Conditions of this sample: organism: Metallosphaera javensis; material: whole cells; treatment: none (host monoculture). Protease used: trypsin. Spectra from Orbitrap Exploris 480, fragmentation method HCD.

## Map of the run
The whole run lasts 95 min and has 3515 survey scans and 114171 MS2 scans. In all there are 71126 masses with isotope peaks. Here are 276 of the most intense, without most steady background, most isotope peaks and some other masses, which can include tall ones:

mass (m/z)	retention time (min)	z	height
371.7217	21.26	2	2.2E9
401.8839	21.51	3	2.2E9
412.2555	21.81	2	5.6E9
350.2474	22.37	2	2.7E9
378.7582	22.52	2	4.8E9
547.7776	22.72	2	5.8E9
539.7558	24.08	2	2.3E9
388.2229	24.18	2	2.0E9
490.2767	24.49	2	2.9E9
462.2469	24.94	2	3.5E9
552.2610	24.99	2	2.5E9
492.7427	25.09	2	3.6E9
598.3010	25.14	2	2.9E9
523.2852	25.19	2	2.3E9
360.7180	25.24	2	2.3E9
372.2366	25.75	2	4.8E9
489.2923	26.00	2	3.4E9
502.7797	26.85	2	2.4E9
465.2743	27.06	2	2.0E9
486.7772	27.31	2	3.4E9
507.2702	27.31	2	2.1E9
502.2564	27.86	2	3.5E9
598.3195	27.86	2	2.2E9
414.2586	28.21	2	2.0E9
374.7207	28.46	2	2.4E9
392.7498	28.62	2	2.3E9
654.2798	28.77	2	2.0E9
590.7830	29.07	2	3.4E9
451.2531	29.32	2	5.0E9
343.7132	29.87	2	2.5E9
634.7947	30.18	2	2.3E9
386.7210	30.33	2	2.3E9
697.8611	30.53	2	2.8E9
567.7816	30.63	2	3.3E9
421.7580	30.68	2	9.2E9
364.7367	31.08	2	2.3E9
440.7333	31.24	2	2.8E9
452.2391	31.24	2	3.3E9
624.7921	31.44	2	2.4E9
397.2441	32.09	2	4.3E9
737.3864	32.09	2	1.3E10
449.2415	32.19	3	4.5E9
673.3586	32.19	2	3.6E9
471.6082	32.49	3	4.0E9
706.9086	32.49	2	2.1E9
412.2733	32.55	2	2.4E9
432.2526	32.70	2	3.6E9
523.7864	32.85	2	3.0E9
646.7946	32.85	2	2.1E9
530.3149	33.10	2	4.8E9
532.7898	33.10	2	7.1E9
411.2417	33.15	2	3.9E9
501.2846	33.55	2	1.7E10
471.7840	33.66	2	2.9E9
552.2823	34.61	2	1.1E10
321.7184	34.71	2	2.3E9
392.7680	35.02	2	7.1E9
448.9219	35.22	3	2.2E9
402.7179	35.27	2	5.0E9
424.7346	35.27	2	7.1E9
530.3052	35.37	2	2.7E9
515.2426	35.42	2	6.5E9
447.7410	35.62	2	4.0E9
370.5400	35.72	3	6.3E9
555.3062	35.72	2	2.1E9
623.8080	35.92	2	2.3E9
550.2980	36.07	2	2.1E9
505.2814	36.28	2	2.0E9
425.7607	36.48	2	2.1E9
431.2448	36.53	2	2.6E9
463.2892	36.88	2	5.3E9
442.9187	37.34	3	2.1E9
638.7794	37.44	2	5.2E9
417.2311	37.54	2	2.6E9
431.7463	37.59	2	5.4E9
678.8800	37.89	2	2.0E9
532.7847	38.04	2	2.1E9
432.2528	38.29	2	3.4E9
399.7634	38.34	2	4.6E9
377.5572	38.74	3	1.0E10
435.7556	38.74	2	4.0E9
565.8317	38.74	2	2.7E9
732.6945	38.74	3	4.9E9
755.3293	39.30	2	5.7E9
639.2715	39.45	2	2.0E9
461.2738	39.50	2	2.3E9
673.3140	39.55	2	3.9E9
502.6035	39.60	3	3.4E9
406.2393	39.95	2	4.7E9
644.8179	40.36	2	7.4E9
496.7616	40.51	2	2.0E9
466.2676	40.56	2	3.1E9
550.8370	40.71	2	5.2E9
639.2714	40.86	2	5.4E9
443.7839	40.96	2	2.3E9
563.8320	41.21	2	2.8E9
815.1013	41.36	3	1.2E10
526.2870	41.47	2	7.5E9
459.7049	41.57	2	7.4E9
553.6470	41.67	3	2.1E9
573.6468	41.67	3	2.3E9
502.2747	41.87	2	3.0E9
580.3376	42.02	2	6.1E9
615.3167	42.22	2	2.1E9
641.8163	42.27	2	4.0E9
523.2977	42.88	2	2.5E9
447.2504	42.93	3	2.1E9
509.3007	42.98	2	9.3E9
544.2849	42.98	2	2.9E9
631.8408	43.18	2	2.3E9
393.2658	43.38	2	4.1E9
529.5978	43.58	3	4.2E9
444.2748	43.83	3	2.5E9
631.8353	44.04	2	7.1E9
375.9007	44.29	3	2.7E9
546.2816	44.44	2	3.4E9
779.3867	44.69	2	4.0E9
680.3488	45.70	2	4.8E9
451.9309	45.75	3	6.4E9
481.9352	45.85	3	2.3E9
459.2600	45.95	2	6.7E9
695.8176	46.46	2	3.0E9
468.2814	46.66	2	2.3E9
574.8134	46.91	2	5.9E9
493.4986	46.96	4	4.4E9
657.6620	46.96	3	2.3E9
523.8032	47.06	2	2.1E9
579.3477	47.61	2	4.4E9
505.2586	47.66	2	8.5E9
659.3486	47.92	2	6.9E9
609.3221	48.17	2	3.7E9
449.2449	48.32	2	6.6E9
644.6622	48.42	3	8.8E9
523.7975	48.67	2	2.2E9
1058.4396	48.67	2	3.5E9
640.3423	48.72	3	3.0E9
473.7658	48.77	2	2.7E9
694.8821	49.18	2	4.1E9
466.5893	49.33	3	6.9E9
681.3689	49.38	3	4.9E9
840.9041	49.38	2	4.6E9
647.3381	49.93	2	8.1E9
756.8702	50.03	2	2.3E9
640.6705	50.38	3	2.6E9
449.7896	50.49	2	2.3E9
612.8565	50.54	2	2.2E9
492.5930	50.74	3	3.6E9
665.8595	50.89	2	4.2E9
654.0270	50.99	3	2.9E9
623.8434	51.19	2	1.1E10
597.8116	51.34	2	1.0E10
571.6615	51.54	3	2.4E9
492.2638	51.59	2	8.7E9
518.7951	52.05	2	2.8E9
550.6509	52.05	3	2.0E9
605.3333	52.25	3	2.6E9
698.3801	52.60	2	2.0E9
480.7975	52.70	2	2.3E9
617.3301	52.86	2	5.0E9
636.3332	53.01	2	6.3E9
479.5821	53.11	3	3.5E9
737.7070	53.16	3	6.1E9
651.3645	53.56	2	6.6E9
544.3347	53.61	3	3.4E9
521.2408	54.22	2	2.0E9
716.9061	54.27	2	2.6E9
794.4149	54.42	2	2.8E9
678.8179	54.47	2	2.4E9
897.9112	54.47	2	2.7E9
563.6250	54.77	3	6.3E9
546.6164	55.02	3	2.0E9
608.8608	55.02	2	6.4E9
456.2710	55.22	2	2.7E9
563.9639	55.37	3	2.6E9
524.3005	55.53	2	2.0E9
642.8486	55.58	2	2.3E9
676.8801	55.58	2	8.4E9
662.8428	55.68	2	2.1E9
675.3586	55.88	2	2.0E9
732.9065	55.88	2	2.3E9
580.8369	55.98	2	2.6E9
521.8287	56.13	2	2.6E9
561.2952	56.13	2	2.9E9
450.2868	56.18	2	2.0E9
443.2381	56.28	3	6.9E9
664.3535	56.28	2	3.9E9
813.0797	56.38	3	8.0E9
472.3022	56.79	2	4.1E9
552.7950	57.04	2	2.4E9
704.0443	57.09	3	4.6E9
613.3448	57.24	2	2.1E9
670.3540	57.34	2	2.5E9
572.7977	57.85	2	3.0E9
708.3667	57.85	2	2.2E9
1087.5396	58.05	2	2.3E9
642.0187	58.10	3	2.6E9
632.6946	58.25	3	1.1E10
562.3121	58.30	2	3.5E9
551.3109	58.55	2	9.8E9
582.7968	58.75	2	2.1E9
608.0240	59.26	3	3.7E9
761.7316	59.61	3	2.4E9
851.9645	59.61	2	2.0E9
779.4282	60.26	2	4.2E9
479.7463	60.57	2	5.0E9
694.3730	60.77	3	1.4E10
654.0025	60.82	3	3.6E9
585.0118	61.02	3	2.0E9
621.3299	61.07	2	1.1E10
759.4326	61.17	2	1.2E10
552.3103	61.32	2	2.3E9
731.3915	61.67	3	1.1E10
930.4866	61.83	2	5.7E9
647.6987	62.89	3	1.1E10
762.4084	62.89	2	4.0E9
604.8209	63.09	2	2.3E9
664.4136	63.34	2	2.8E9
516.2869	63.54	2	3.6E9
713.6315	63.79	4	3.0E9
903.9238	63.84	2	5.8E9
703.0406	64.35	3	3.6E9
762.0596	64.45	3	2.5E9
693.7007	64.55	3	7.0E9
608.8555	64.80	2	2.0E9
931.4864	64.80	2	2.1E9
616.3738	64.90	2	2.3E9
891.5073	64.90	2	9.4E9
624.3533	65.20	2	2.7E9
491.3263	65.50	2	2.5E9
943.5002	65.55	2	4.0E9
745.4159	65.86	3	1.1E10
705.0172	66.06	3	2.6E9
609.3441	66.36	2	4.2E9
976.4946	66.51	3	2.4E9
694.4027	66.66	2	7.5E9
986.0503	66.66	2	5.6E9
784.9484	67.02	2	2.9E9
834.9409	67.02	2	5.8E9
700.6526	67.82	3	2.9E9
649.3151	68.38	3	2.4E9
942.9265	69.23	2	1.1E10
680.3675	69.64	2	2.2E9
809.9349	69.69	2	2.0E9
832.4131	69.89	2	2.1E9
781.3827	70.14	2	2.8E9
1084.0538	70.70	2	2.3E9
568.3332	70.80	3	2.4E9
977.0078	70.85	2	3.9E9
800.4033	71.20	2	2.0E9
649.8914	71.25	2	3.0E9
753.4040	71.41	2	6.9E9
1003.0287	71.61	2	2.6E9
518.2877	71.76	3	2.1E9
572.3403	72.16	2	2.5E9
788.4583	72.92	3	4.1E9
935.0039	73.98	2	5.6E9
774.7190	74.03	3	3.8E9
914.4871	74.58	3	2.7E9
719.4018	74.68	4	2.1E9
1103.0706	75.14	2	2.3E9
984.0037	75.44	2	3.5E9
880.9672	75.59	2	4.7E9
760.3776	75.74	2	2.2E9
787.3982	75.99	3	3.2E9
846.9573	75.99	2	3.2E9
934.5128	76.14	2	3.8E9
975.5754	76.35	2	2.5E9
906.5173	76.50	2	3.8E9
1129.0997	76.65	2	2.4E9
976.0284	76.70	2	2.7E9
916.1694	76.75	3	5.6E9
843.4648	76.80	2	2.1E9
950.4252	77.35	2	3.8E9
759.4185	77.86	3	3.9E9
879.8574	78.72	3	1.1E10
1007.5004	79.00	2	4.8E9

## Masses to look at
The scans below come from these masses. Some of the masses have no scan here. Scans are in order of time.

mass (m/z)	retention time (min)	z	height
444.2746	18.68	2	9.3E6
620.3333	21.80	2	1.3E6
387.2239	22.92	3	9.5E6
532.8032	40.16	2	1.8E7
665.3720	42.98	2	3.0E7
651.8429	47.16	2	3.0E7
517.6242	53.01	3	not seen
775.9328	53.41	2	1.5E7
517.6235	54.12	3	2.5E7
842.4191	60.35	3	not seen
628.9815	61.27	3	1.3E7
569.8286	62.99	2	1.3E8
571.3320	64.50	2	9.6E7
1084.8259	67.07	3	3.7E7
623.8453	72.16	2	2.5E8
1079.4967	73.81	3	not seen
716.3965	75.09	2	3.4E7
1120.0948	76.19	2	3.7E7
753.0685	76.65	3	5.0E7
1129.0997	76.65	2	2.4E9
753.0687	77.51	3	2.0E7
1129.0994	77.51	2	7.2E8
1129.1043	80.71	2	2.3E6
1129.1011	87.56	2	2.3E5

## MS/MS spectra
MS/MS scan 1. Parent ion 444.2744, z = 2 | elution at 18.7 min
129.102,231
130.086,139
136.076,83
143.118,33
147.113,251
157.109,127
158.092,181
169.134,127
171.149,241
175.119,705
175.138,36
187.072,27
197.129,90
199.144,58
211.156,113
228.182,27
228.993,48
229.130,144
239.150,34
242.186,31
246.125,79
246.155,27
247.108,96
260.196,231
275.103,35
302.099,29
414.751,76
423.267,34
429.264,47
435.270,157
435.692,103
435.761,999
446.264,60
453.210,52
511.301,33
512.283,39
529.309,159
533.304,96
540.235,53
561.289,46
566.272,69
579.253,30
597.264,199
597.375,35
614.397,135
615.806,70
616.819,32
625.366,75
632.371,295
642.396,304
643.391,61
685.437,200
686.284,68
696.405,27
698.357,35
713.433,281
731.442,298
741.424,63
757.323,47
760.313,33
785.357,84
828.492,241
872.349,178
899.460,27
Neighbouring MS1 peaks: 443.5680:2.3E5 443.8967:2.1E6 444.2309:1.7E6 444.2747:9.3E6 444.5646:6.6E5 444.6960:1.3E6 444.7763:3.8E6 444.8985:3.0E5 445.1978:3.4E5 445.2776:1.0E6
Suggested sequence: RVVSSLAR (confidence 99%)
Ion assignments:
157.109: y1-H2O
158.092: y1-NH3
171.149: internal VV-CO
175.119: y1
199.144: internal VV
228.182: a2
229.130: y2-NH3
239.150: b2-NH3
246.155: y2
435.270: precursor-H2O²⁺
435.761: precursor-NH3²⁺
511.301: b5-H2O
512.283: b5-NH3
529.309: b5
533.304: y5
614.397: a6
625.366: b6-NH3
632.371: y6
642.396: b6
685.437: a7
696.405: b7-NH3
713.433: b7
731.442: y7

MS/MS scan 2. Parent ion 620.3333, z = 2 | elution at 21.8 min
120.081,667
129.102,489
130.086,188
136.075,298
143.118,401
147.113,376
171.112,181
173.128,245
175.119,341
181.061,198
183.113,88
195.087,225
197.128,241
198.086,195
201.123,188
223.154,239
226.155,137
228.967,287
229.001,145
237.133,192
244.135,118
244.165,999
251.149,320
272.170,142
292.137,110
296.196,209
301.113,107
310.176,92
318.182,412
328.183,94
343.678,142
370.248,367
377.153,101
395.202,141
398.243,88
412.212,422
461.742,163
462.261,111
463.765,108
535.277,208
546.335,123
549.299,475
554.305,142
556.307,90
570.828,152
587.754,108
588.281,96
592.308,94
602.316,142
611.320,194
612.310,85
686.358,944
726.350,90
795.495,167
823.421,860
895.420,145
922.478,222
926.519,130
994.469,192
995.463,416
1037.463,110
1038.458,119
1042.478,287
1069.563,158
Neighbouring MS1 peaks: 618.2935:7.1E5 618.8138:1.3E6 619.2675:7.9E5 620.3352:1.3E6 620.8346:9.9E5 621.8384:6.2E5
Suggested sequence: GIFVHHSSISR (confidence 99%)
Ion assignments:
120.081: immonium F
143.118: a2
171.112: b2
175.119: y1
318.182: b3
343.678: y6²⁺
412.212: y7²⁺
461.742: y8²⁺
462.261: y4
535.277: y9²⁺
549.299: y5
554.305: b5
611.320: precursor-H2O²⁺
686.358: y6
823.421: y7
922.478: y8
1069.563: y9

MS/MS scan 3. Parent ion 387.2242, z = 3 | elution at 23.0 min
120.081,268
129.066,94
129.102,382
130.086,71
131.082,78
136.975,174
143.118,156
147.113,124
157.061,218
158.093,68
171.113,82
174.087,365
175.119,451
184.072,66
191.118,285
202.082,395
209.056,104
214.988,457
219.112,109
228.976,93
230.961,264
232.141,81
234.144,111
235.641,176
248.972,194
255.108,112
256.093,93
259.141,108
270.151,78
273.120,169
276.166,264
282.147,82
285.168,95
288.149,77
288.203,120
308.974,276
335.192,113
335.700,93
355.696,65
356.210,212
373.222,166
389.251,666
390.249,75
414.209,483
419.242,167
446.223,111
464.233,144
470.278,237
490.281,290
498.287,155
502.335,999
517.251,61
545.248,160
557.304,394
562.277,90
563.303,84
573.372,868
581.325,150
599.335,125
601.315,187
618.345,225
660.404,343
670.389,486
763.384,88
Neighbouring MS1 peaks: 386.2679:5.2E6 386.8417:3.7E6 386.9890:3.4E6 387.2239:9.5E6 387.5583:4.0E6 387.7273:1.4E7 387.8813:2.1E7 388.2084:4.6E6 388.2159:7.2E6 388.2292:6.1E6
Suggested sequence: no reliable match

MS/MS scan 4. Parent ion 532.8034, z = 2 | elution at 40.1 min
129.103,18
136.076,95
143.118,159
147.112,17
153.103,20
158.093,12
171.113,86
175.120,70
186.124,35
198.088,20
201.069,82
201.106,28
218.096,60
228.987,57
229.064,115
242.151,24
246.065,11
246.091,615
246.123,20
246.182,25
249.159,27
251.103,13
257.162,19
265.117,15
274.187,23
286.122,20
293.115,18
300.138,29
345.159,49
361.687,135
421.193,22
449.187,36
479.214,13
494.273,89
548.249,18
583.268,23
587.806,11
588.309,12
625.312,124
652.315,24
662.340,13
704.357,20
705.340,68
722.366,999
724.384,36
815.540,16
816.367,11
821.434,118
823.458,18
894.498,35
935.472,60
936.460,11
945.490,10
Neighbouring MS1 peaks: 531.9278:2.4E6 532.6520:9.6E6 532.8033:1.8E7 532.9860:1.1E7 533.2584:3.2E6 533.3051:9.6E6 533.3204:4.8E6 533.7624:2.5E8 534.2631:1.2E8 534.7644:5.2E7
Suggested sequence: AVAVSYIDVK (confidence 65%)
Ion assignments:
129.103: y1-H2O
136.076: immonium Y
143.118: a2
147.112: y1
153.103: b2-H2O
171.113: b2
242.151: b3
246.182: y2
724.384: y6
823.458: y7
894.498: y8

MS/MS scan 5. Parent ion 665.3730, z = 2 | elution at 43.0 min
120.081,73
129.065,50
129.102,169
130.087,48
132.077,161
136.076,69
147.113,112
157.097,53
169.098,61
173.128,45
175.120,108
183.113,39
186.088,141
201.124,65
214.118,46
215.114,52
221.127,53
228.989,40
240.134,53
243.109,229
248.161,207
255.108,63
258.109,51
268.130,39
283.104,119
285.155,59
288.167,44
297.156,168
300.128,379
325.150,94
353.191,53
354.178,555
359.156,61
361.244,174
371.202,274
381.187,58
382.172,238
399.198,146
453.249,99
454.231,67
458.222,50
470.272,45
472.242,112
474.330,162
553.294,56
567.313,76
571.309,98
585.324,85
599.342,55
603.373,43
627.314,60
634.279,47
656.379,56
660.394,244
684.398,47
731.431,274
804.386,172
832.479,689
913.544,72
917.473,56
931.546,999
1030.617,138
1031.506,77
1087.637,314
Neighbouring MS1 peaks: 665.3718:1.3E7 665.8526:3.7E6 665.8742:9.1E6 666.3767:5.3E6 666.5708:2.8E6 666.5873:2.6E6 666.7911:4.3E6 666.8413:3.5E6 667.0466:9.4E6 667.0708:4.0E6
Suggested sequence: GGQGVVTAGELLTK (confidence 99%)
Ion assignments:
129.065: internal AG
129.102: y1-H2O
130.087: y1-NH3
147.113: y1
157.097: internal GV
186.088: internal GQ
215.114: a3
243.109: b3
248.161: y2
258.109: internal AGE
283.104: b4-NH3
285.155: internal QGV
300.128: b4
359.156: internal TAGE
361.244: y3
371.202: a5
381.187: b5-H2O
382.172: b5-NH3
399.198: b5
474.330: y4
599.342: y12-H2O²⁺
603.373: y5
660.394: y6
731.431: y7
832.479: y8
913.544: y9-H2O
931.546: y9
1030.617: y10
1087.637: y11
Probable co-eluting peptide: VTVNIGLGESGER [z=2] - y1 175.120, b2 201.124, y6 634.279, y8 804.386, y9 917.473, y10 1031.506

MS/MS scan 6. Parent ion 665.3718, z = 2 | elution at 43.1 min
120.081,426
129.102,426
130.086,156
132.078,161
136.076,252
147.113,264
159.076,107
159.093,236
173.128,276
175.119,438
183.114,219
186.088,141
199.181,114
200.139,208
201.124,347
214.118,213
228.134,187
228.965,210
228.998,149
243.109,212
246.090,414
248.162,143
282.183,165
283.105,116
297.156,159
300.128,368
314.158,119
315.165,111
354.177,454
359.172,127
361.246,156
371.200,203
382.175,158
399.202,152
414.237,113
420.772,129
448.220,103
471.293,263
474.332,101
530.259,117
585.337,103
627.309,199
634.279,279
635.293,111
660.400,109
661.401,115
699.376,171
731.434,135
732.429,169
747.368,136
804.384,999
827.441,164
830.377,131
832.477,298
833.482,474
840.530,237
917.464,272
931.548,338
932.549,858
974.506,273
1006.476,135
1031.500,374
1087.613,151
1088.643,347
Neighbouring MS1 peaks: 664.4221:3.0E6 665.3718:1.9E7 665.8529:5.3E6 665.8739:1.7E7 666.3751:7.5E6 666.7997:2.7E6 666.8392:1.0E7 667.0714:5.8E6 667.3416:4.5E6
The same precursor as scan 5 and at about the same time. The peaks in common include that scan's y1, y2, y3, y4, y6, y7, y8 and y9.
Suggested sequence: GGQGVVTAGELLTK (confidence 99%)
Ion assignments:
129.102: y1-H2O
130.086: y1-NH3
147.113: y1
243.109: b3
248.162: y2
283.105: b4-NH3
300.128: b4
361.246: y3
382.175: b5-NH3
399.202: b5
474.332: y4
660.400: y6
731.434: y7
832.477: y8
931.548: y9
Probable co-eluting peptide: VTVNIGLGESGER [z=2] - y1 175.119, b2 201.124, b4 414.237, y4 448.220, y6 634.279, y7 747.368, y8 804.384

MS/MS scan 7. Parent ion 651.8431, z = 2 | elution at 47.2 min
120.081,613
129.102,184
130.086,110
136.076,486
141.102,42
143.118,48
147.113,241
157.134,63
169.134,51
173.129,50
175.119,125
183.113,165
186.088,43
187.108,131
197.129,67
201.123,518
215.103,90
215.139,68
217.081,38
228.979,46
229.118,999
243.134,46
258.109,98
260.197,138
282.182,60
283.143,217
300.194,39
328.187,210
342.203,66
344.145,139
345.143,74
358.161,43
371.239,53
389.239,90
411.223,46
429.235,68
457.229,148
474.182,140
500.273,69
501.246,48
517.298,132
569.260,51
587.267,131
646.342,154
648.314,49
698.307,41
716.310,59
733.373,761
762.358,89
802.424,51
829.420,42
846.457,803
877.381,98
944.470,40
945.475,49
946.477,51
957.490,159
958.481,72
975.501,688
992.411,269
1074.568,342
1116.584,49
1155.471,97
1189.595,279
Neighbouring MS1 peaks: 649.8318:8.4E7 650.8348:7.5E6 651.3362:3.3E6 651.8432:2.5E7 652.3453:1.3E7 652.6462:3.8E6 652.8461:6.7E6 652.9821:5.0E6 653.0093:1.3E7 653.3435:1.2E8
Suggested sequence: unknown

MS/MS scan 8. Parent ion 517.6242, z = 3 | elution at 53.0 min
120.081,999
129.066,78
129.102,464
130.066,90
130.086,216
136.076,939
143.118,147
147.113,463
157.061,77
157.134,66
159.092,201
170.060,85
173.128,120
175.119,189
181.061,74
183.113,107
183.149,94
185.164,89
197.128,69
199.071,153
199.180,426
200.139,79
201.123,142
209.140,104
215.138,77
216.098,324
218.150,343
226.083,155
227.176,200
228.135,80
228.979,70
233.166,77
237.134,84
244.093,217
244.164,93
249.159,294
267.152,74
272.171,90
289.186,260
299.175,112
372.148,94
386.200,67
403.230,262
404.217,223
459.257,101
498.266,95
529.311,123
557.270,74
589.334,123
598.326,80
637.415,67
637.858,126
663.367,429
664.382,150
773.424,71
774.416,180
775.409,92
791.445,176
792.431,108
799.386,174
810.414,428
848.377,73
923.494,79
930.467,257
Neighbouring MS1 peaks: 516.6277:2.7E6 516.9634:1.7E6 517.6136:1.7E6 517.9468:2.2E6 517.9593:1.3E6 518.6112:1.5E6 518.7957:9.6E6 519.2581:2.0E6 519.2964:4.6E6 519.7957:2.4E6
Suggested sequence: no peptide assigned

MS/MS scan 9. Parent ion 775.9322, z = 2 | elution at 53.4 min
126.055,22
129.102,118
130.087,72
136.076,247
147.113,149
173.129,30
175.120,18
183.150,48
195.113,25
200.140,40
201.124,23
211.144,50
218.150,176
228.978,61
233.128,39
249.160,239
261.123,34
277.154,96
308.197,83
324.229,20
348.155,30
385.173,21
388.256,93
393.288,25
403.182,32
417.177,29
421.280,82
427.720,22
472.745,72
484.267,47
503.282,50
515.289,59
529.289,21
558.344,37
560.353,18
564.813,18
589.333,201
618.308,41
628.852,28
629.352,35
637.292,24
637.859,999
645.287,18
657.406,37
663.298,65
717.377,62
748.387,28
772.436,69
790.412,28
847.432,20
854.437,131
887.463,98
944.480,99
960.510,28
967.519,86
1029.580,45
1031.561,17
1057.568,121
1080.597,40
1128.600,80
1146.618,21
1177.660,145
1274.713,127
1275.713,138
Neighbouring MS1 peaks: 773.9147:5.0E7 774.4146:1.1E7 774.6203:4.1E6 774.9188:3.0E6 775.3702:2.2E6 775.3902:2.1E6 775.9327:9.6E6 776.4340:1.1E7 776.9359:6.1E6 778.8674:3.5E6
Suggested sequence: not identified

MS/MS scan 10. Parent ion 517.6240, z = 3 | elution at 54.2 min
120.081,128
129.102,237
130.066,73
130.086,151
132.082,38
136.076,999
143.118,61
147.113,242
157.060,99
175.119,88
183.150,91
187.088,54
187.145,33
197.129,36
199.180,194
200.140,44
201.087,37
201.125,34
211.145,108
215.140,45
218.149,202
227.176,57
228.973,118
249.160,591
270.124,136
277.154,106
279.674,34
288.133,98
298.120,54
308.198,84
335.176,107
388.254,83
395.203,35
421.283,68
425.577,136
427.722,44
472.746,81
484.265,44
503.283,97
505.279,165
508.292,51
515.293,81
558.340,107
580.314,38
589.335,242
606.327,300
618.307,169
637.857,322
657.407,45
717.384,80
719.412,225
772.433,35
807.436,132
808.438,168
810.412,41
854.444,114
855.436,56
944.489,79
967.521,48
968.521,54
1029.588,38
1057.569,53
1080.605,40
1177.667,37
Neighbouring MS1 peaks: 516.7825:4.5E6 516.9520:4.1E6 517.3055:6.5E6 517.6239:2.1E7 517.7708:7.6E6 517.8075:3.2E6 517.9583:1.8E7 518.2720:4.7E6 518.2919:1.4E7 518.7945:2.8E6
Suggested sequence: no reliable match

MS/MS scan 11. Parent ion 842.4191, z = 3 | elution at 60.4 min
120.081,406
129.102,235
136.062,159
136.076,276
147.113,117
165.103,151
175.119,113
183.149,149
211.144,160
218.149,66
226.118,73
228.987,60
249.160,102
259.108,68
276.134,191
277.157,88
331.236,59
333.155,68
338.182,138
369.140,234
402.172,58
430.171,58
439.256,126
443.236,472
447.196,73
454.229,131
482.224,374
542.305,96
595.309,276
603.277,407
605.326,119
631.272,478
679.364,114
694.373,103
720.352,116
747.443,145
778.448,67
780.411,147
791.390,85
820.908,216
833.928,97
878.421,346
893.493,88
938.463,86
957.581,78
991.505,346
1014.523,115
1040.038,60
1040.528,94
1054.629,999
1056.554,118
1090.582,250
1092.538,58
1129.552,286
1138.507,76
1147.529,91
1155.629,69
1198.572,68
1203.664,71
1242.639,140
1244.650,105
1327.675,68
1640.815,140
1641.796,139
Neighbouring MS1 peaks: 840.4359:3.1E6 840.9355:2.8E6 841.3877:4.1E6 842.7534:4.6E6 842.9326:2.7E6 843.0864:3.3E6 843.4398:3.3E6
Suggested sequence: FQGNPLIDPDTGDVYLTHVPGNR (confidence 99%)
Ion assignments:
120.081: immonium F
136.076: immonium Y
175.119: y1
259.108: b2-NH3
276.134: b2
333.155: b3
338.182: internal THV
430.171: b4-NH3
439.256: internal PLID
443.236: y4
447.196: b4
542.305: y5
679.364: y6
780.411: y7
820.908: y15²⁺
878.421: y16²⁺
893.493: y8
991.505: y18²⁺
1040.038: y19²⁺
1056.554: y9
1155.629: y10
1198.572: b11
1327.675: y12
1640.815: y15

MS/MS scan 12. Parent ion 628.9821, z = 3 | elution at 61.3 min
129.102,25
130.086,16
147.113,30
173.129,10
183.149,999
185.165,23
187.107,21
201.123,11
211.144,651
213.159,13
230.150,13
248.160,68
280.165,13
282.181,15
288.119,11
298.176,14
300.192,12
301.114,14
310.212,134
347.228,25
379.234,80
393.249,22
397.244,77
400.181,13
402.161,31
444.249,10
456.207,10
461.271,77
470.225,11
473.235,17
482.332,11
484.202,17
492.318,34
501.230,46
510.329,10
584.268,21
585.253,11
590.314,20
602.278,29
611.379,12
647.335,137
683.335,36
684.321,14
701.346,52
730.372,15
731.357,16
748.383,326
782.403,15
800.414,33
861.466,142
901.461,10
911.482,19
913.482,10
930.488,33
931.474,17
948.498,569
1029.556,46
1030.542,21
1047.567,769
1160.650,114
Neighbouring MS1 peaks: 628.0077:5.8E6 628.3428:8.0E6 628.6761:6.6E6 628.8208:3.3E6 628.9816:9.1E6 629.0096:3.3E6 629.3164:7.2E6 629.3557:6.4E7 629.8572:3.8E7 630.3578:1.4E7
Suggested sequence: unknown

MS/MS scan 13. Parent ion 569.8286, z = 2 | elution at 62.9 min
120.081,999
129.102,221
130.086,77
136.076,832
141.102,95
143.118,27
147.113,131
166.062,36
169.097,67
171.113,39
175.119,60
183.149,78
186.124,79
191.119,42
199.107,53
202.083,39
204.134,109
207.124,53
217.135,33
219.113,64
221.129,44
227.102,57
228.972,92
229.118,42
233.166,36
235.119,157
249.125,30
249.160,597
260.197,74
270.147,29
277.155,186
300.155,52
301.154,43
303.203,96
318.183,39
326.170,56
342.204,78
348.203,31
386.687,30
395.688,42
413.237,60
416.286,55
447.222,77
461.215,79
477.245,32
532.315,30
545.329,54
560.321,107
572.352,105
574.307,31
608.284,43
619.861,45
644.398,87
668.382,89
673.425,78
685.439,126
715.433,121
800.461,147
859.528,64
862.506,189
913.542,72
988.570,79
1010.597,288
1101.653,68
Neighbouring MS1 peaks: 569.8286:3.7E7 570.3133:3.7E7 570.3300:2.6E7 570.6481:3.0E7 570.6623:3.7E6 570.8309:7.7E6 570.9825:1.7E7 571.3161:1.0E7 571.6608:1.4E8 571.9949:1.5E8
Suggested sequence: YLFAVELVGK (confidence 99%)
Ion assignments:
120.081: immonium F
129.102: y1-H2O
130.086: y1-NH3
136.076: immonium Y
143.118: internal AV-CO
147.113: y1
171.113: internal AV
186.124: y2-H2O
191.119: internal FA-CO
204.134: y2
219.113: internal FA
229.118: internal VE
249.160: a2
277.155: b2
300.155: internal AVE
303.203: y3
318.183: internal FAV
342.204: internal VEL
413.237: internal AVEL
416.286: y4
447.222: internal FAVE
477.245: b4-H2O
545.329: y5
644.398: y6
715.433: y7
862.506: y8
Probable co-eluting peptide: FPEPHIESVLSNVIK [z=3] - y2 260.197, b5 608.284, y6 673.425, y8 859.528, y9 988.570, y10 1101.653

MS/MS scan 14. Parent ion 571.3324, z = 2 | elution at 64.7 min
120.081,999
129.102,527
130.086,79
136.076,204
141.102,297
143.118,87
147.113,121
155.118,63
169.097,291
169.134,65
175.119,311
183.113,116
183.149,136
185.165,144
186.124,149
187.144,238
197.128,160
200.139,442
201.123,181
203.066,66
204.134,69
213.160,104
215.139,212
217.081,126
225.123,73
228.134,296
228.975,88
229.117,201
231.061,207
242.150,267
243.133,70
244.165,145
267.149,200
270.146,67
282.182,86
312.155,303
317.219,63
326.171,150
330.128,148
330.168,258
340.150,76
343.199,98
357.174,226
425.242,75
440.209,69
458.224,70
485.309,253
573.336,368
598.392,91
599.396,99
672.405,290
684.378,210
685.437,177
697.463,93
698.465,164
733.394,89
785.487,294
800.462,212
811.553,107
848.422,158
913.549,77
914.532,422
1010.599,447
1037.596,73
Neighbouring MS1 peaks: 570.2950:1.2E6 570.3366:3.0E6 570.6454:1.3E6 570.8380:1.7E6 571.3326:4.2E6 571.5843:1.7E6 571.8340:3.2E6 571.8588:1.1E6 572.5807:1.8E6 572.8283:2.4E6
Suggested sequence: unknown

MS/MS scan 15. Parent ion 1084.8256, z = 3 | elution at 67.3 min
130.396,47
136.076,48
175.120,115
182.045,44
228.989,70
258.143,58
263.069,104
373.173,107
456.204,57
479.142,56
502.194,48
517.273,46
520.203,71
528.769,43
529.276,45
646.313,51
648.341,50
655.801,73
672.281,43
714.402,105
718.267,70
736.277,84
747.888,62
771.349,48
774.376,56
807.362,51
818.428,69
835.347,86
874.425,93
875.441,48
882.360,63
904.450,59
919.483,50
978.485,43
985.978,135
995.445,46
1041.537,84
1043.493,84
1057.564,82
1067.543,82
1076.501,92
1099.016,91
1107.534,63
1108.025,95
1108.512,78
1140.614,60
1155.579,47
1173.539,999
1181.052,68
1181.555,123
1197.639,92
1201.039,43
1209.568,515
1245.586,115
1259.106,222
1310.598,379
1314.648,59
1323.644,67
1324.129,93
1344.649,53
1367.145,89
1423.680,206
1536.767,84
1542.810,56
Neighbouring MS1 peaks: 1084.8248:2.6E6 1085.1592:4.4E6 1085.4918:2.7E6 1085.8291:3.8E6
Suggested sequence: SGVDM[Oxidation]SEIGFQDYGDVILHPSDVEENVER (confidence 99%)
Ion assignments:
136.076: immonium Y
175.120: y1
263.069: internal DM[Oxidation]
479.142: internal DM[Oxidation]SE
517.273: y4
646.313: y5
655.801: y11²⁺
771.349: b8-CH4SO
818.428: y14²⁺
835.347: b8
874.425: y7
904.450: y16²⁺
985.978: y17²⁺
1043.493: y18²⁺
1076.501: y9
1099.016: y19-NH3²⁺
1107.534: y19²⁺
1173.539: y10
1181.052: y20²⁺
1181.555: y20²⁺ iso1
1201.039: y21-NH3²⁺
1209.568: y21²⁺
1310.598: y11
1423.680: y12
1536.767: y13

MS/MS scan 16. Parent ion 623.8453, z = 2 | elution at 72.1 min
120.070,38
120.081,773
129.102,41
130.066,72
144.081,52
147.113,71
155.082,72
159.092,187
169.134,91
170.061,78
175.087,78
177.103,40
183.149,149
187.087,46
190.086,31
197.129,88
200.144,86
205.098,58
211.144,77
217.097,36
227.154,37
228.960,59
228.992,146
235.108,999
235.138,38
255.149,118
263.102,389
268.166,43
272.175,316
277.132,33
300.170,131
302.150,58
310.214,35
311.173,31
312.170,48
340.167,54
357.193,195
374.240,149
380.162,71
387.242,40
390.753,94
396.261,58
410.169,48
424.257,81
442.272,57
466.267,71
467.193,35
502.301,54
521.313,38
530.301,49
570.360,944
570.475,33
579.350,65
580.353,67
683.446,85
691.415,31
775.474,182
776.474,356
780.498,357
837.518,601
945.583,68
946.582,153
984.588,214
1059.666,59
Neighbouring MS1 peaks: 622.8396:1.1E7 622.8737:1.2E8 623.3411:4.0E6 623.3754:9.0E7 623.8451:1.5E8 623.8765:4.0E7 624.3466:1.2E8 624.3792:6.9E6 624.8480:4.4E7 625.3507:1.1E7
Suggested sequence: DFFGPLPVGGLK (confidence 99%)
Ion assignments:
120.081: immonium F
129.102: y1-H2O
147.113: y1
155.082: internal GP
169.134: internal PV-CO
177.103: internal FG-CO
183.149: internal PL-CO
197.129: internal PV
205.098: internal FG
211.144: internal PL
235.108: a2
263.102: b2
268.166: internal GPL
302.150: internal FGP
310.214: internal LPV
311.173: internal PVGG
374.240: y4
390.753: y8²⁺
410.169: b3
424.257: internal PVGGL
467.193: b4
570.360: y6
683.446: y7
780.498: y8
837.518: y9
984.588: y10
Probable co-eluting peptide: WLGIPVLGYVK [z=2] - b2 300.170, b3 357.193, y4 466.267, y5 579.350, y7 775.474, y9 945.583

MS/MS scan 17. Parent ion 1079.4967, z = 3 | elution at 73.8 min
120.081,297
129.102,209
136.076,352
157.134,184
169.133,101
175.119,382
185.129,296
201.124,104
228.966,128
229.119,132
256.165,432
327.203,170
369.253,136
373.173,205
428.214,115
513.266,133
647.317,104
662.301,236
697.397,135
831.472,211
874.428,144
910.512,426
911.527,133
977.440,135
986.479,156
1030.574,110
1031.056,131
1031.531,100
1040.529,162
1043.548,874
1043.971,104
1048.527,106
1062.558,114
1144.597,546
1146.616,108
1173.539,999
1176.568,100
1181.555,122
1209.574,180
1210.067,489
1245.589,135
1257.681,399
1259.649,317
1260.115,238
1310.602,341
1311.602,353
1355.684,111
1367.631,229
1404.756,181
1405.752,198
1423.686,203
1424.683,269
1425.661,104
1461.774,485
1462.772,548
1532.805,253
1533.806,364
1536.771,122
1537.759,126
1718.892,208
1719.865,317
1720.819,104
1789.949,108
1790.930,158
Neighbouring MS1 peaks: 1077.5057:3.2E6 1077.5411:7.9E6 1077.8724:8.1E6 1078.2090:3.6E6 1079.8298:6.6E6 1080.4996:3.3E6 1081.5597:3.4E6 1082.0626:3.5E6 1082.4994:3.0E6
Compared with scan 15, the neutral mass is about 15.99 Da lighter. Shared peaks include scan 15's y1, y7, y10, y11, y12, y13 and y21²⁺.
Suggested sequence: SGVDMSEIGFQDYGDVILHPSDVEENVER (confidence 90%)
Ion assignments:
120.081: immonium F
136.076: immonium Y
175.119: y1
874.428: y7
1173.539: y10
1209.574: y21²⁺
1210.067: y21²⁺ iso1
1310.602: y11
1311.602: y11 iso1
1423.686: y12
1424.683: y12 iso1
1536.771: y13

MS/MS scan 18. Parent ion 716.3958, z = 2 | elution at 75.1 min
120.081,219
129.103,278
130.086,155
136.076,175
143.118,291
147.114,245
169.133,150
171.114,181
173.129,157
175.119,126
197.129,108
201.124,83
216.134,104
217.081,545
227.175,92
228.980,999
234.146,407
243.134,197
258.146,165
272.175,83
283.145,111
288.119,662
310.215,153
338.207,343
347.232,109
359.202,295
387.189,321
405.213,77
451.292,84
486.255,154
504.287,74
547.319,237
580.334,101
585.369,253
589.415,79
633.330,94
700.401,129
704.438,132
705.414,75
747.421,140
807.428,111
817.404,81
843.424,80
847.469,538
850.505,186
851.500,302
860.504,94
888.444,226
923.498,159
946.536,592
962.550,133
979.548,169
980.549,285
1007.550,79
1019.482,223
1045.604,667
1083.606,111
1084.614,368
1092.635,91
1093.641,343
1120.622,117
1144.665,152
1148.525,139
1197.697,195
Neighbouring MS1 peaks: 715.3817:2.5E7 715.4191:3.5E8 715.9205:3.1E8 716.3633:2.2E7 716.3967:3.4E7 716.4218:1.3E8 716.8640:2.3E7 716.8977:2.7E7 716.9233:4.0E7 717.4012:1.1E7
Suggested sequence: TDAVVVFDLLSPR (confidence 99%)
Ion assignments:
120.081: immonium F
175.119: y1
217.081: b2
272.175: y2
288.119: b3
359.202: y3
387.189: b4
486.255: b5
585.369: y5
700.401: y6
847.469: y7
946.536: y8
1045.604: y9
1144.665: y10
1197.697: y11-H2O

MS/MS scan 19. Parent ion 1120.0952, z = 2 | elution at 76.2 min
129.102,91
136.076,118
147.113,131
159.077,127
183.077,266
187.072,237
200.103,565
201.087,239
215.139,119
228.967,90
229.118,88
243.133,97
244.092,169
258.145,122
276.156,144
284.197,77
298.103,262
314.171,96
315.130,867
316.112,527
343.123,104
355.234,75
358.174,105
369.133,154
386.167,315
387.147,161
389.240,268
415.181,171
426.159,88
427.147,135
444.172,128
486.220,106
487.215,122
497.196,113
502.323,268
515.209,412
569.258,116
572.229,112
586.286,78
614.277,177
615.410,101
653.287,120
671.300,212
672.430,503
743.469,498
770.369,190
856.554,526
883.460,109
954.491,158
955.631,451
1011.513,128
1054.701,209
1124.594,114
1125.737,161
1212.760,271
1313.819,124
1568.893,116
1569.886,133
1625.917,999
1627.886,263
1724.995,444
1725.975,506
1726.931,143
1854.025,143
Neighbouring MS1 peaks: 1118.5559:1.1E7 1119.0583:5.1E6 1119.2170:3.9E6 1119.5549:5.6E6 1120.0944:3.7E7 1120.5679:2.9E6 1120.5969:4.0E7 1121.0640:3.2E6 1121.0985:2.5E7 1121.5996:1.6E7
Suggested sequence: AQDAEVGDGT[Dehydrated]TSAVVLAGLLLEK (confidence 50%); alternatively AQDAEVGD[Dehydrated]GTTSAVVLAGLLLEK (confidence 35%)
The peaks do not settle the modification site.
Ion assignments for the first candidate:
129.102: y1-H2O
147.113: y1
159.077: internal SA
183.077: b2-NH3
187.072: internal DA
200.103: b2
201.087: internal AE
215.139: internal LE-CO
229.118: internal EV
243.133: internal LE
244.092: internal QD
258.145: y2-H2O
276.156: y2
284.197: internal VLA
298.103: b3-NH3
315.130: b3
316.112: internal DAE
355.234: internal LAGL
358.174: a4
386.167: b4
389.240: y3
415.181: internal DAEV
444.172: internal QDAE
487.215: a5
497.196: b5-H2O
502.323: y4
515.209: b5
586.286: a6
614.277: b6
615.410: y5
653.287: b7-H2O
671.300: b7
672.430: y6
743.469: y7
856.554: y8
955.631: y9
1054.701: y10
1125.737: y11
1212.760: y12
1313.819: y13
1568.893: y16
1569.886: y16 iso1
1625.917: y17
1724.995: y18
1854.025: y19

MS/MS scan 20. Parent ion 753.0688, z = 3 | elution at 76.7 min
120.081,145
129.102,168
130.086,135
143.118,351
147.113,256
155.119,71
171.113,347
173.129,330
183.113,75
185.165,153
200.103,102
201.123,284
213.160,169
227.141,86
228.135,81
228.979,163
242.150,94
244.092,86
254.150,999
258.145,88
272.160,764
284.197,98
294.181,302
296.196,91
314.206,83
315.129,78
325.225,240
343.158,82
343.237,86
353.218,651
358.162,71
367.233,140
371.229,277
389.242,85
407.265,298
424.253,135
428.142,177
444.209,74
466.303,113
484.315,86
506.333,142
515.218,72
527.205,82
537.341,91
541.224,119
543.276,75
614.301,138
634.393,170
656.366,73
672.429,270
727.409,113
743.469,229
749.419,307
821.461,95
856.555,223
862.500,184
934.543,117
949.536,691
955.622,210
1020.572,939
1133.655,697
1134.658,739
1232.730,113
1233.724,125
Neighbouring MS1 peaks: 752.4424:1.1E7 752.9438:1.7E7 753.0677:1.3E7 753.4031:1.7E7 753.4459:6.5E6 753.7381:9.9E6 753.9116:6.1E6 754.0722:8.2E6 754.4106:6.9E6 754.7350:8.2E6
Suggested sequence: AQDAEVGDGTTSAVVLAGLLLEK (confidence 90%)
Ion assignments:
129.102: y1-H2O
130.086: y1-NH3
147.113: y1
200.103: b2
258.145: y2-H2O
315.129: b3
371.229: y3-H2O
389.242: y3
484.315: y4-H2O
515.218: b5
672.429: y6
743.469: y7
856.555: y8
955.622: y9
Probable co-eluting peptide: GLTVLASLDQVLFK [z=2] - b2 171.113, b3 272.160, y2 294.181, y3 407.265, y4 506.333, y5 634.393, y6 749.419, y7 862.500, y8 949.536, y9 1020.572, y10 1133.655, y11 1232.730

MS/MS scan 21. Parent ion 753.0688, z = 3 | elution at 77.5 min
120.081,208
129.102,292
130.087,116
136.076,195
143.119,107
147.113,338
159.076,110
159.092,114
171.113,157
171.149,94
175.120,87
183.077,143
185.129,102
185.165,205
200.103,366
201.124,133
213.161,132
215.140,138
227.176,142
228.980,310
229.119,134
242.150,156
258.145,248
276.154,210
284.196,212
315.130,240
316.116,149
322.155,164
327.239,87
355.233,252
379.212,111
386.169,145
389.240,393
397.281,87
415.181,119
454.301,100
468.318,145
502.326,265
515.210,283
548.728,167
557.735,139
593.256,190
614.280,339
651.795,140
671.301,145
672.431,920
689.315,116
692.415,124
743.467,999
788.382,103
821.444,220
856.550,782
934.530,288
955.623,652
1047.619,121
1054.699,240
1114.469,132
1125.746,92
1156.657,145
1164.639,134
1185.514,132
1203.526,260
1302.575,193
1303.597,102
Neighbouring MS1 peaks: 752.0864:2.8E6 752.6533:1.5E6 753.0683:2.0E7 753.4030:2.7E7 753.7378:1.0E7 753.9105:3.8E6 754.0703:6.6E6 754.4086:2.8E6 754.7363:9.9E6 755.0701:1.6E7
Same precursor as scan 20. Shared peaks include scan 20's b3, b5, y1, y3, y6, y7, y8 and y9.
Suggested sequence: AQDAEVGDGTTSAVVLAGLLLEK (confidence 99%)
Ion assignments:
129.102: y1-H2O
130.087: y1-NH3
143.119: internal AV-CO
147.113: y1
159.076: internal GT
171.113: internal AV
183.077: b2-NH3
185.129: internal LA
185.165: internal VL-CO
200.103: b2
201.124: internal EV-CO
213.161: internal VL
227.176: internal LL
229.119: internal EV
242.150: internal LAG
258.145: y2-H2O
276.154: y2
284.196: internal VLA
315.130: b3
316.116: internal DAE
355.233: internal LAGL
386.169: b4
389.240: y3
397.281: internal GLLL
415.181: internal DAEV
502.326: y4
515.210: b5
614.280: b6
671.301: b7
672.431: y6
743.467: y7
856.550: y8
955.623: y9
1054.699: y10
1114.469: b12-H2O
1185.514: b13-H2O
1203.526: b13
1302.575: b14

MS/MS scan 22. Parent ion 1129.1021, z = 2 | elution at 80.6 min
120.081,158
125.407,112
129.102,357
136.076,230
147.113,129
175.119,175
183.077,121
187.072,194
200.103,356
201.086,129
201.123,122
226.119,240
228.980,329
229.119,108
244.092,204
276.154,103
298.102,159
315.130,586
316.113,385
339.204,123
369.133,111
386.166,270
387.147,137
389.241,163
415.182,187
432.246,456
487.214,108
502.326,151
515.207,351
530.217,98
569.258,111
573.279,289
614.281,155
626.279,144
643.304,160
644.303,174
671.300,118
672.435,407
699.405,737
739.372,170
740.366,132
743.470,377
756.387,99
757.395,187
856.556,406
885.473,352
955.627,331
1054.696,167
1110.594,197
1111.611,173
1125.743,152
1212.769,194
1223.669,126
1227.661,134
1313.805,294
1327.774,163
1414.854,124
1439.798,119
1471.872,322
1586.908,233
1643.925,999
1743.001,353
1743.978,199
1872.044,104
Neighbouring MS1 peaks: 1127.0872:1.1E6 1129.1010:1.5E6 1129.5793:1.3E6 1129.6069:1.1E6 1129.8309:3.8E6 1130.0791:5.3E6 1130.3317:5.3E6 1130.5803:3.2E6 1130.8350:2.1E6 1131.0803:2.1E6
The same neutral mass as scan 20, at another charge, but 4 min later. Recurring here: that scan's b3, b5, y1, y3, y6, y7, y8 and y9.
Suggested sequence: AQDAEVGDGTTSAVVLAGLLLEK (confidence 99%)
Ion assignments:
129.102: y1-H2O
147.113: y1
183.077: b2-NH3
187.072: internal DA
200.103: b2
201.086: internal AE
201.123: internal EV-CO
229.119: internal EV
244.092: internal QD
276.154: y2
298.102: b3-NH3
315.130: b3
316.113: internal DAE
386.166: b4
389.241: y3
415.182: internal DAEV
487.214: a5
502.326: y4
515.207: b5
614.281: b6
643.304: a7
671.300: b7
672.435: y6
699.405: y14-NH3²⁺
743.470: y7
856.556: y8
955.627: y9
1054.696: y10
1125.743: y11
1212.769: y12
1313.805: y13
1414.854: y14
1471.872: y15
1586.908: y16
1643.925: y17
1743.001: y18
1872.044: y19

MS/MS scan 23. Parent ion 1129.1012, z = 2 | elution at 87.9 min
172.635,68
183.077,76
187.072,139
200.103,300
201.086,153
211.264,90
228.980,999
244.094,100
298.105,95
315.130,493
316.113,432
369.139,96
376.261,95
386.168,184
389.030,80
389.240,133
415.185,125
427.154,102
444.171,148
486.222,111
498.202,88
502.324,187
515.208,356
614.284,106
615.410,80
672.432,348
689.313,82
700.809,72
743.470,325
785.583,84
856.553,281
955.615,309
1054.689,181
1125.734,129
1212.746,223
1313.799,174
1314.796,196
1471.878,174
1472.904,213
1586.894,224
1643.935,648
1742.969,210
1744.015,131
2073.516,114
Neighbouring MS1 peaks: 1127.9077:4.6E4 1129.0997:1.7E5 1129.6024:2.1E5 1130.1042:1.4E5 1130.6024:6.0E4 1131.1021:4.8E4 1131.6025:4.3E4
Same precursor as scan 22, but 7 min later. Recurring here: scan 22's y10, y11, y12, y13, y15, y16, y17 and y18.
Suggested sequence: AQDAEVGDGTTSAVVLAGLLLEK (confidence 99%)
Ion assignments:
183.077: b2-NH3
187.072: internal DA
200.103: b2
201.086: internal AE
244.094: internal QD
298.105: b3-NH3
315.130: b3
316.113: internal DAE
369.139: b4-NH3
386.168: b4
389.240: y3
415.185: internal DAEV
444.171: internal QDAE
502.324: y4
515.208: b5
614.284: b6
615.410: y5
672.432: y6
743.470: y7
856.553: y8
955.615: y9
1054.689: y10
1125.734: y11
1212.746: y12
1313.799: y13
1314.796: y13 iso1
1471.878: y15
1586.894: y16
1643.935: y17
1742.969: y18

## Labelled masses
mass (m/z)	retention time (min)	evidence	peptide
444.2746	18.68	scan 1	RVVSSLAR
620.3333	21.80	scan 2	GIFVHHSSISR
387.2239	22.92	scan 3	unknown
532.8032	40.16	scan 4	AVAVSYIDVK (uncertain)
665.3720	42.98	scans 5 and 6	GGQGVVTAGELLTK
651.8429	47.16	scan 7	unknown
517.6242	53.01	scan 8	unknown
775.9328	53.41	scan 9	unknown
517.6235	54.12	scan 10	unknown
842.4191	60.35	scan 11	FQGNPLIDPDTGDVYLTHVPGNR
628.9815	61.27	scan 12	unknown
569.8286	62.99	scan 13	YLFAVELVGK
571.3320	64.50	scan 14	unknown
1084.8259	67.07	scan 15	SGVDM[Oxidation]SEIGFQDYGDVILHPSDVEENVER
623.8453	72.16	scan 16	DFFGPLPVGGLK
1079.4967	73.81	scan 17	SGVDMSEIGFQDYGDVILHPSDVEENVER
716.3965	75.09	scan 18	TDAVVVFDLLSPR
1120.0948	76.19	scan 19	AQDAEVGDGT[Dehydrated]TSAVVLAGLLLEK (site uncertain)
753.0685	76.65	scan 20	AQDAEVGDGTTSAVVLAGLLLEK
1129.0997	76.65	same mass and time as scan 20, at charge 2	AQDAEVGDGTTSAVVLAGLLLEK
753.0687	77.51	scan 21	AQDAEVGDGTTSAVVLAGLLLEK
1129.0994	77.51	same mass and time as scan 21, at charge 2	AQDAEVGDGTTSAVVLAGLLLEK
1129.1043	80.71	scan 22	AQDAEVGDGTTSAVVLAGLLLEK
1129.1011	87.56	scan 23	AQDAEVGDGTTSAVVLAGLLLEK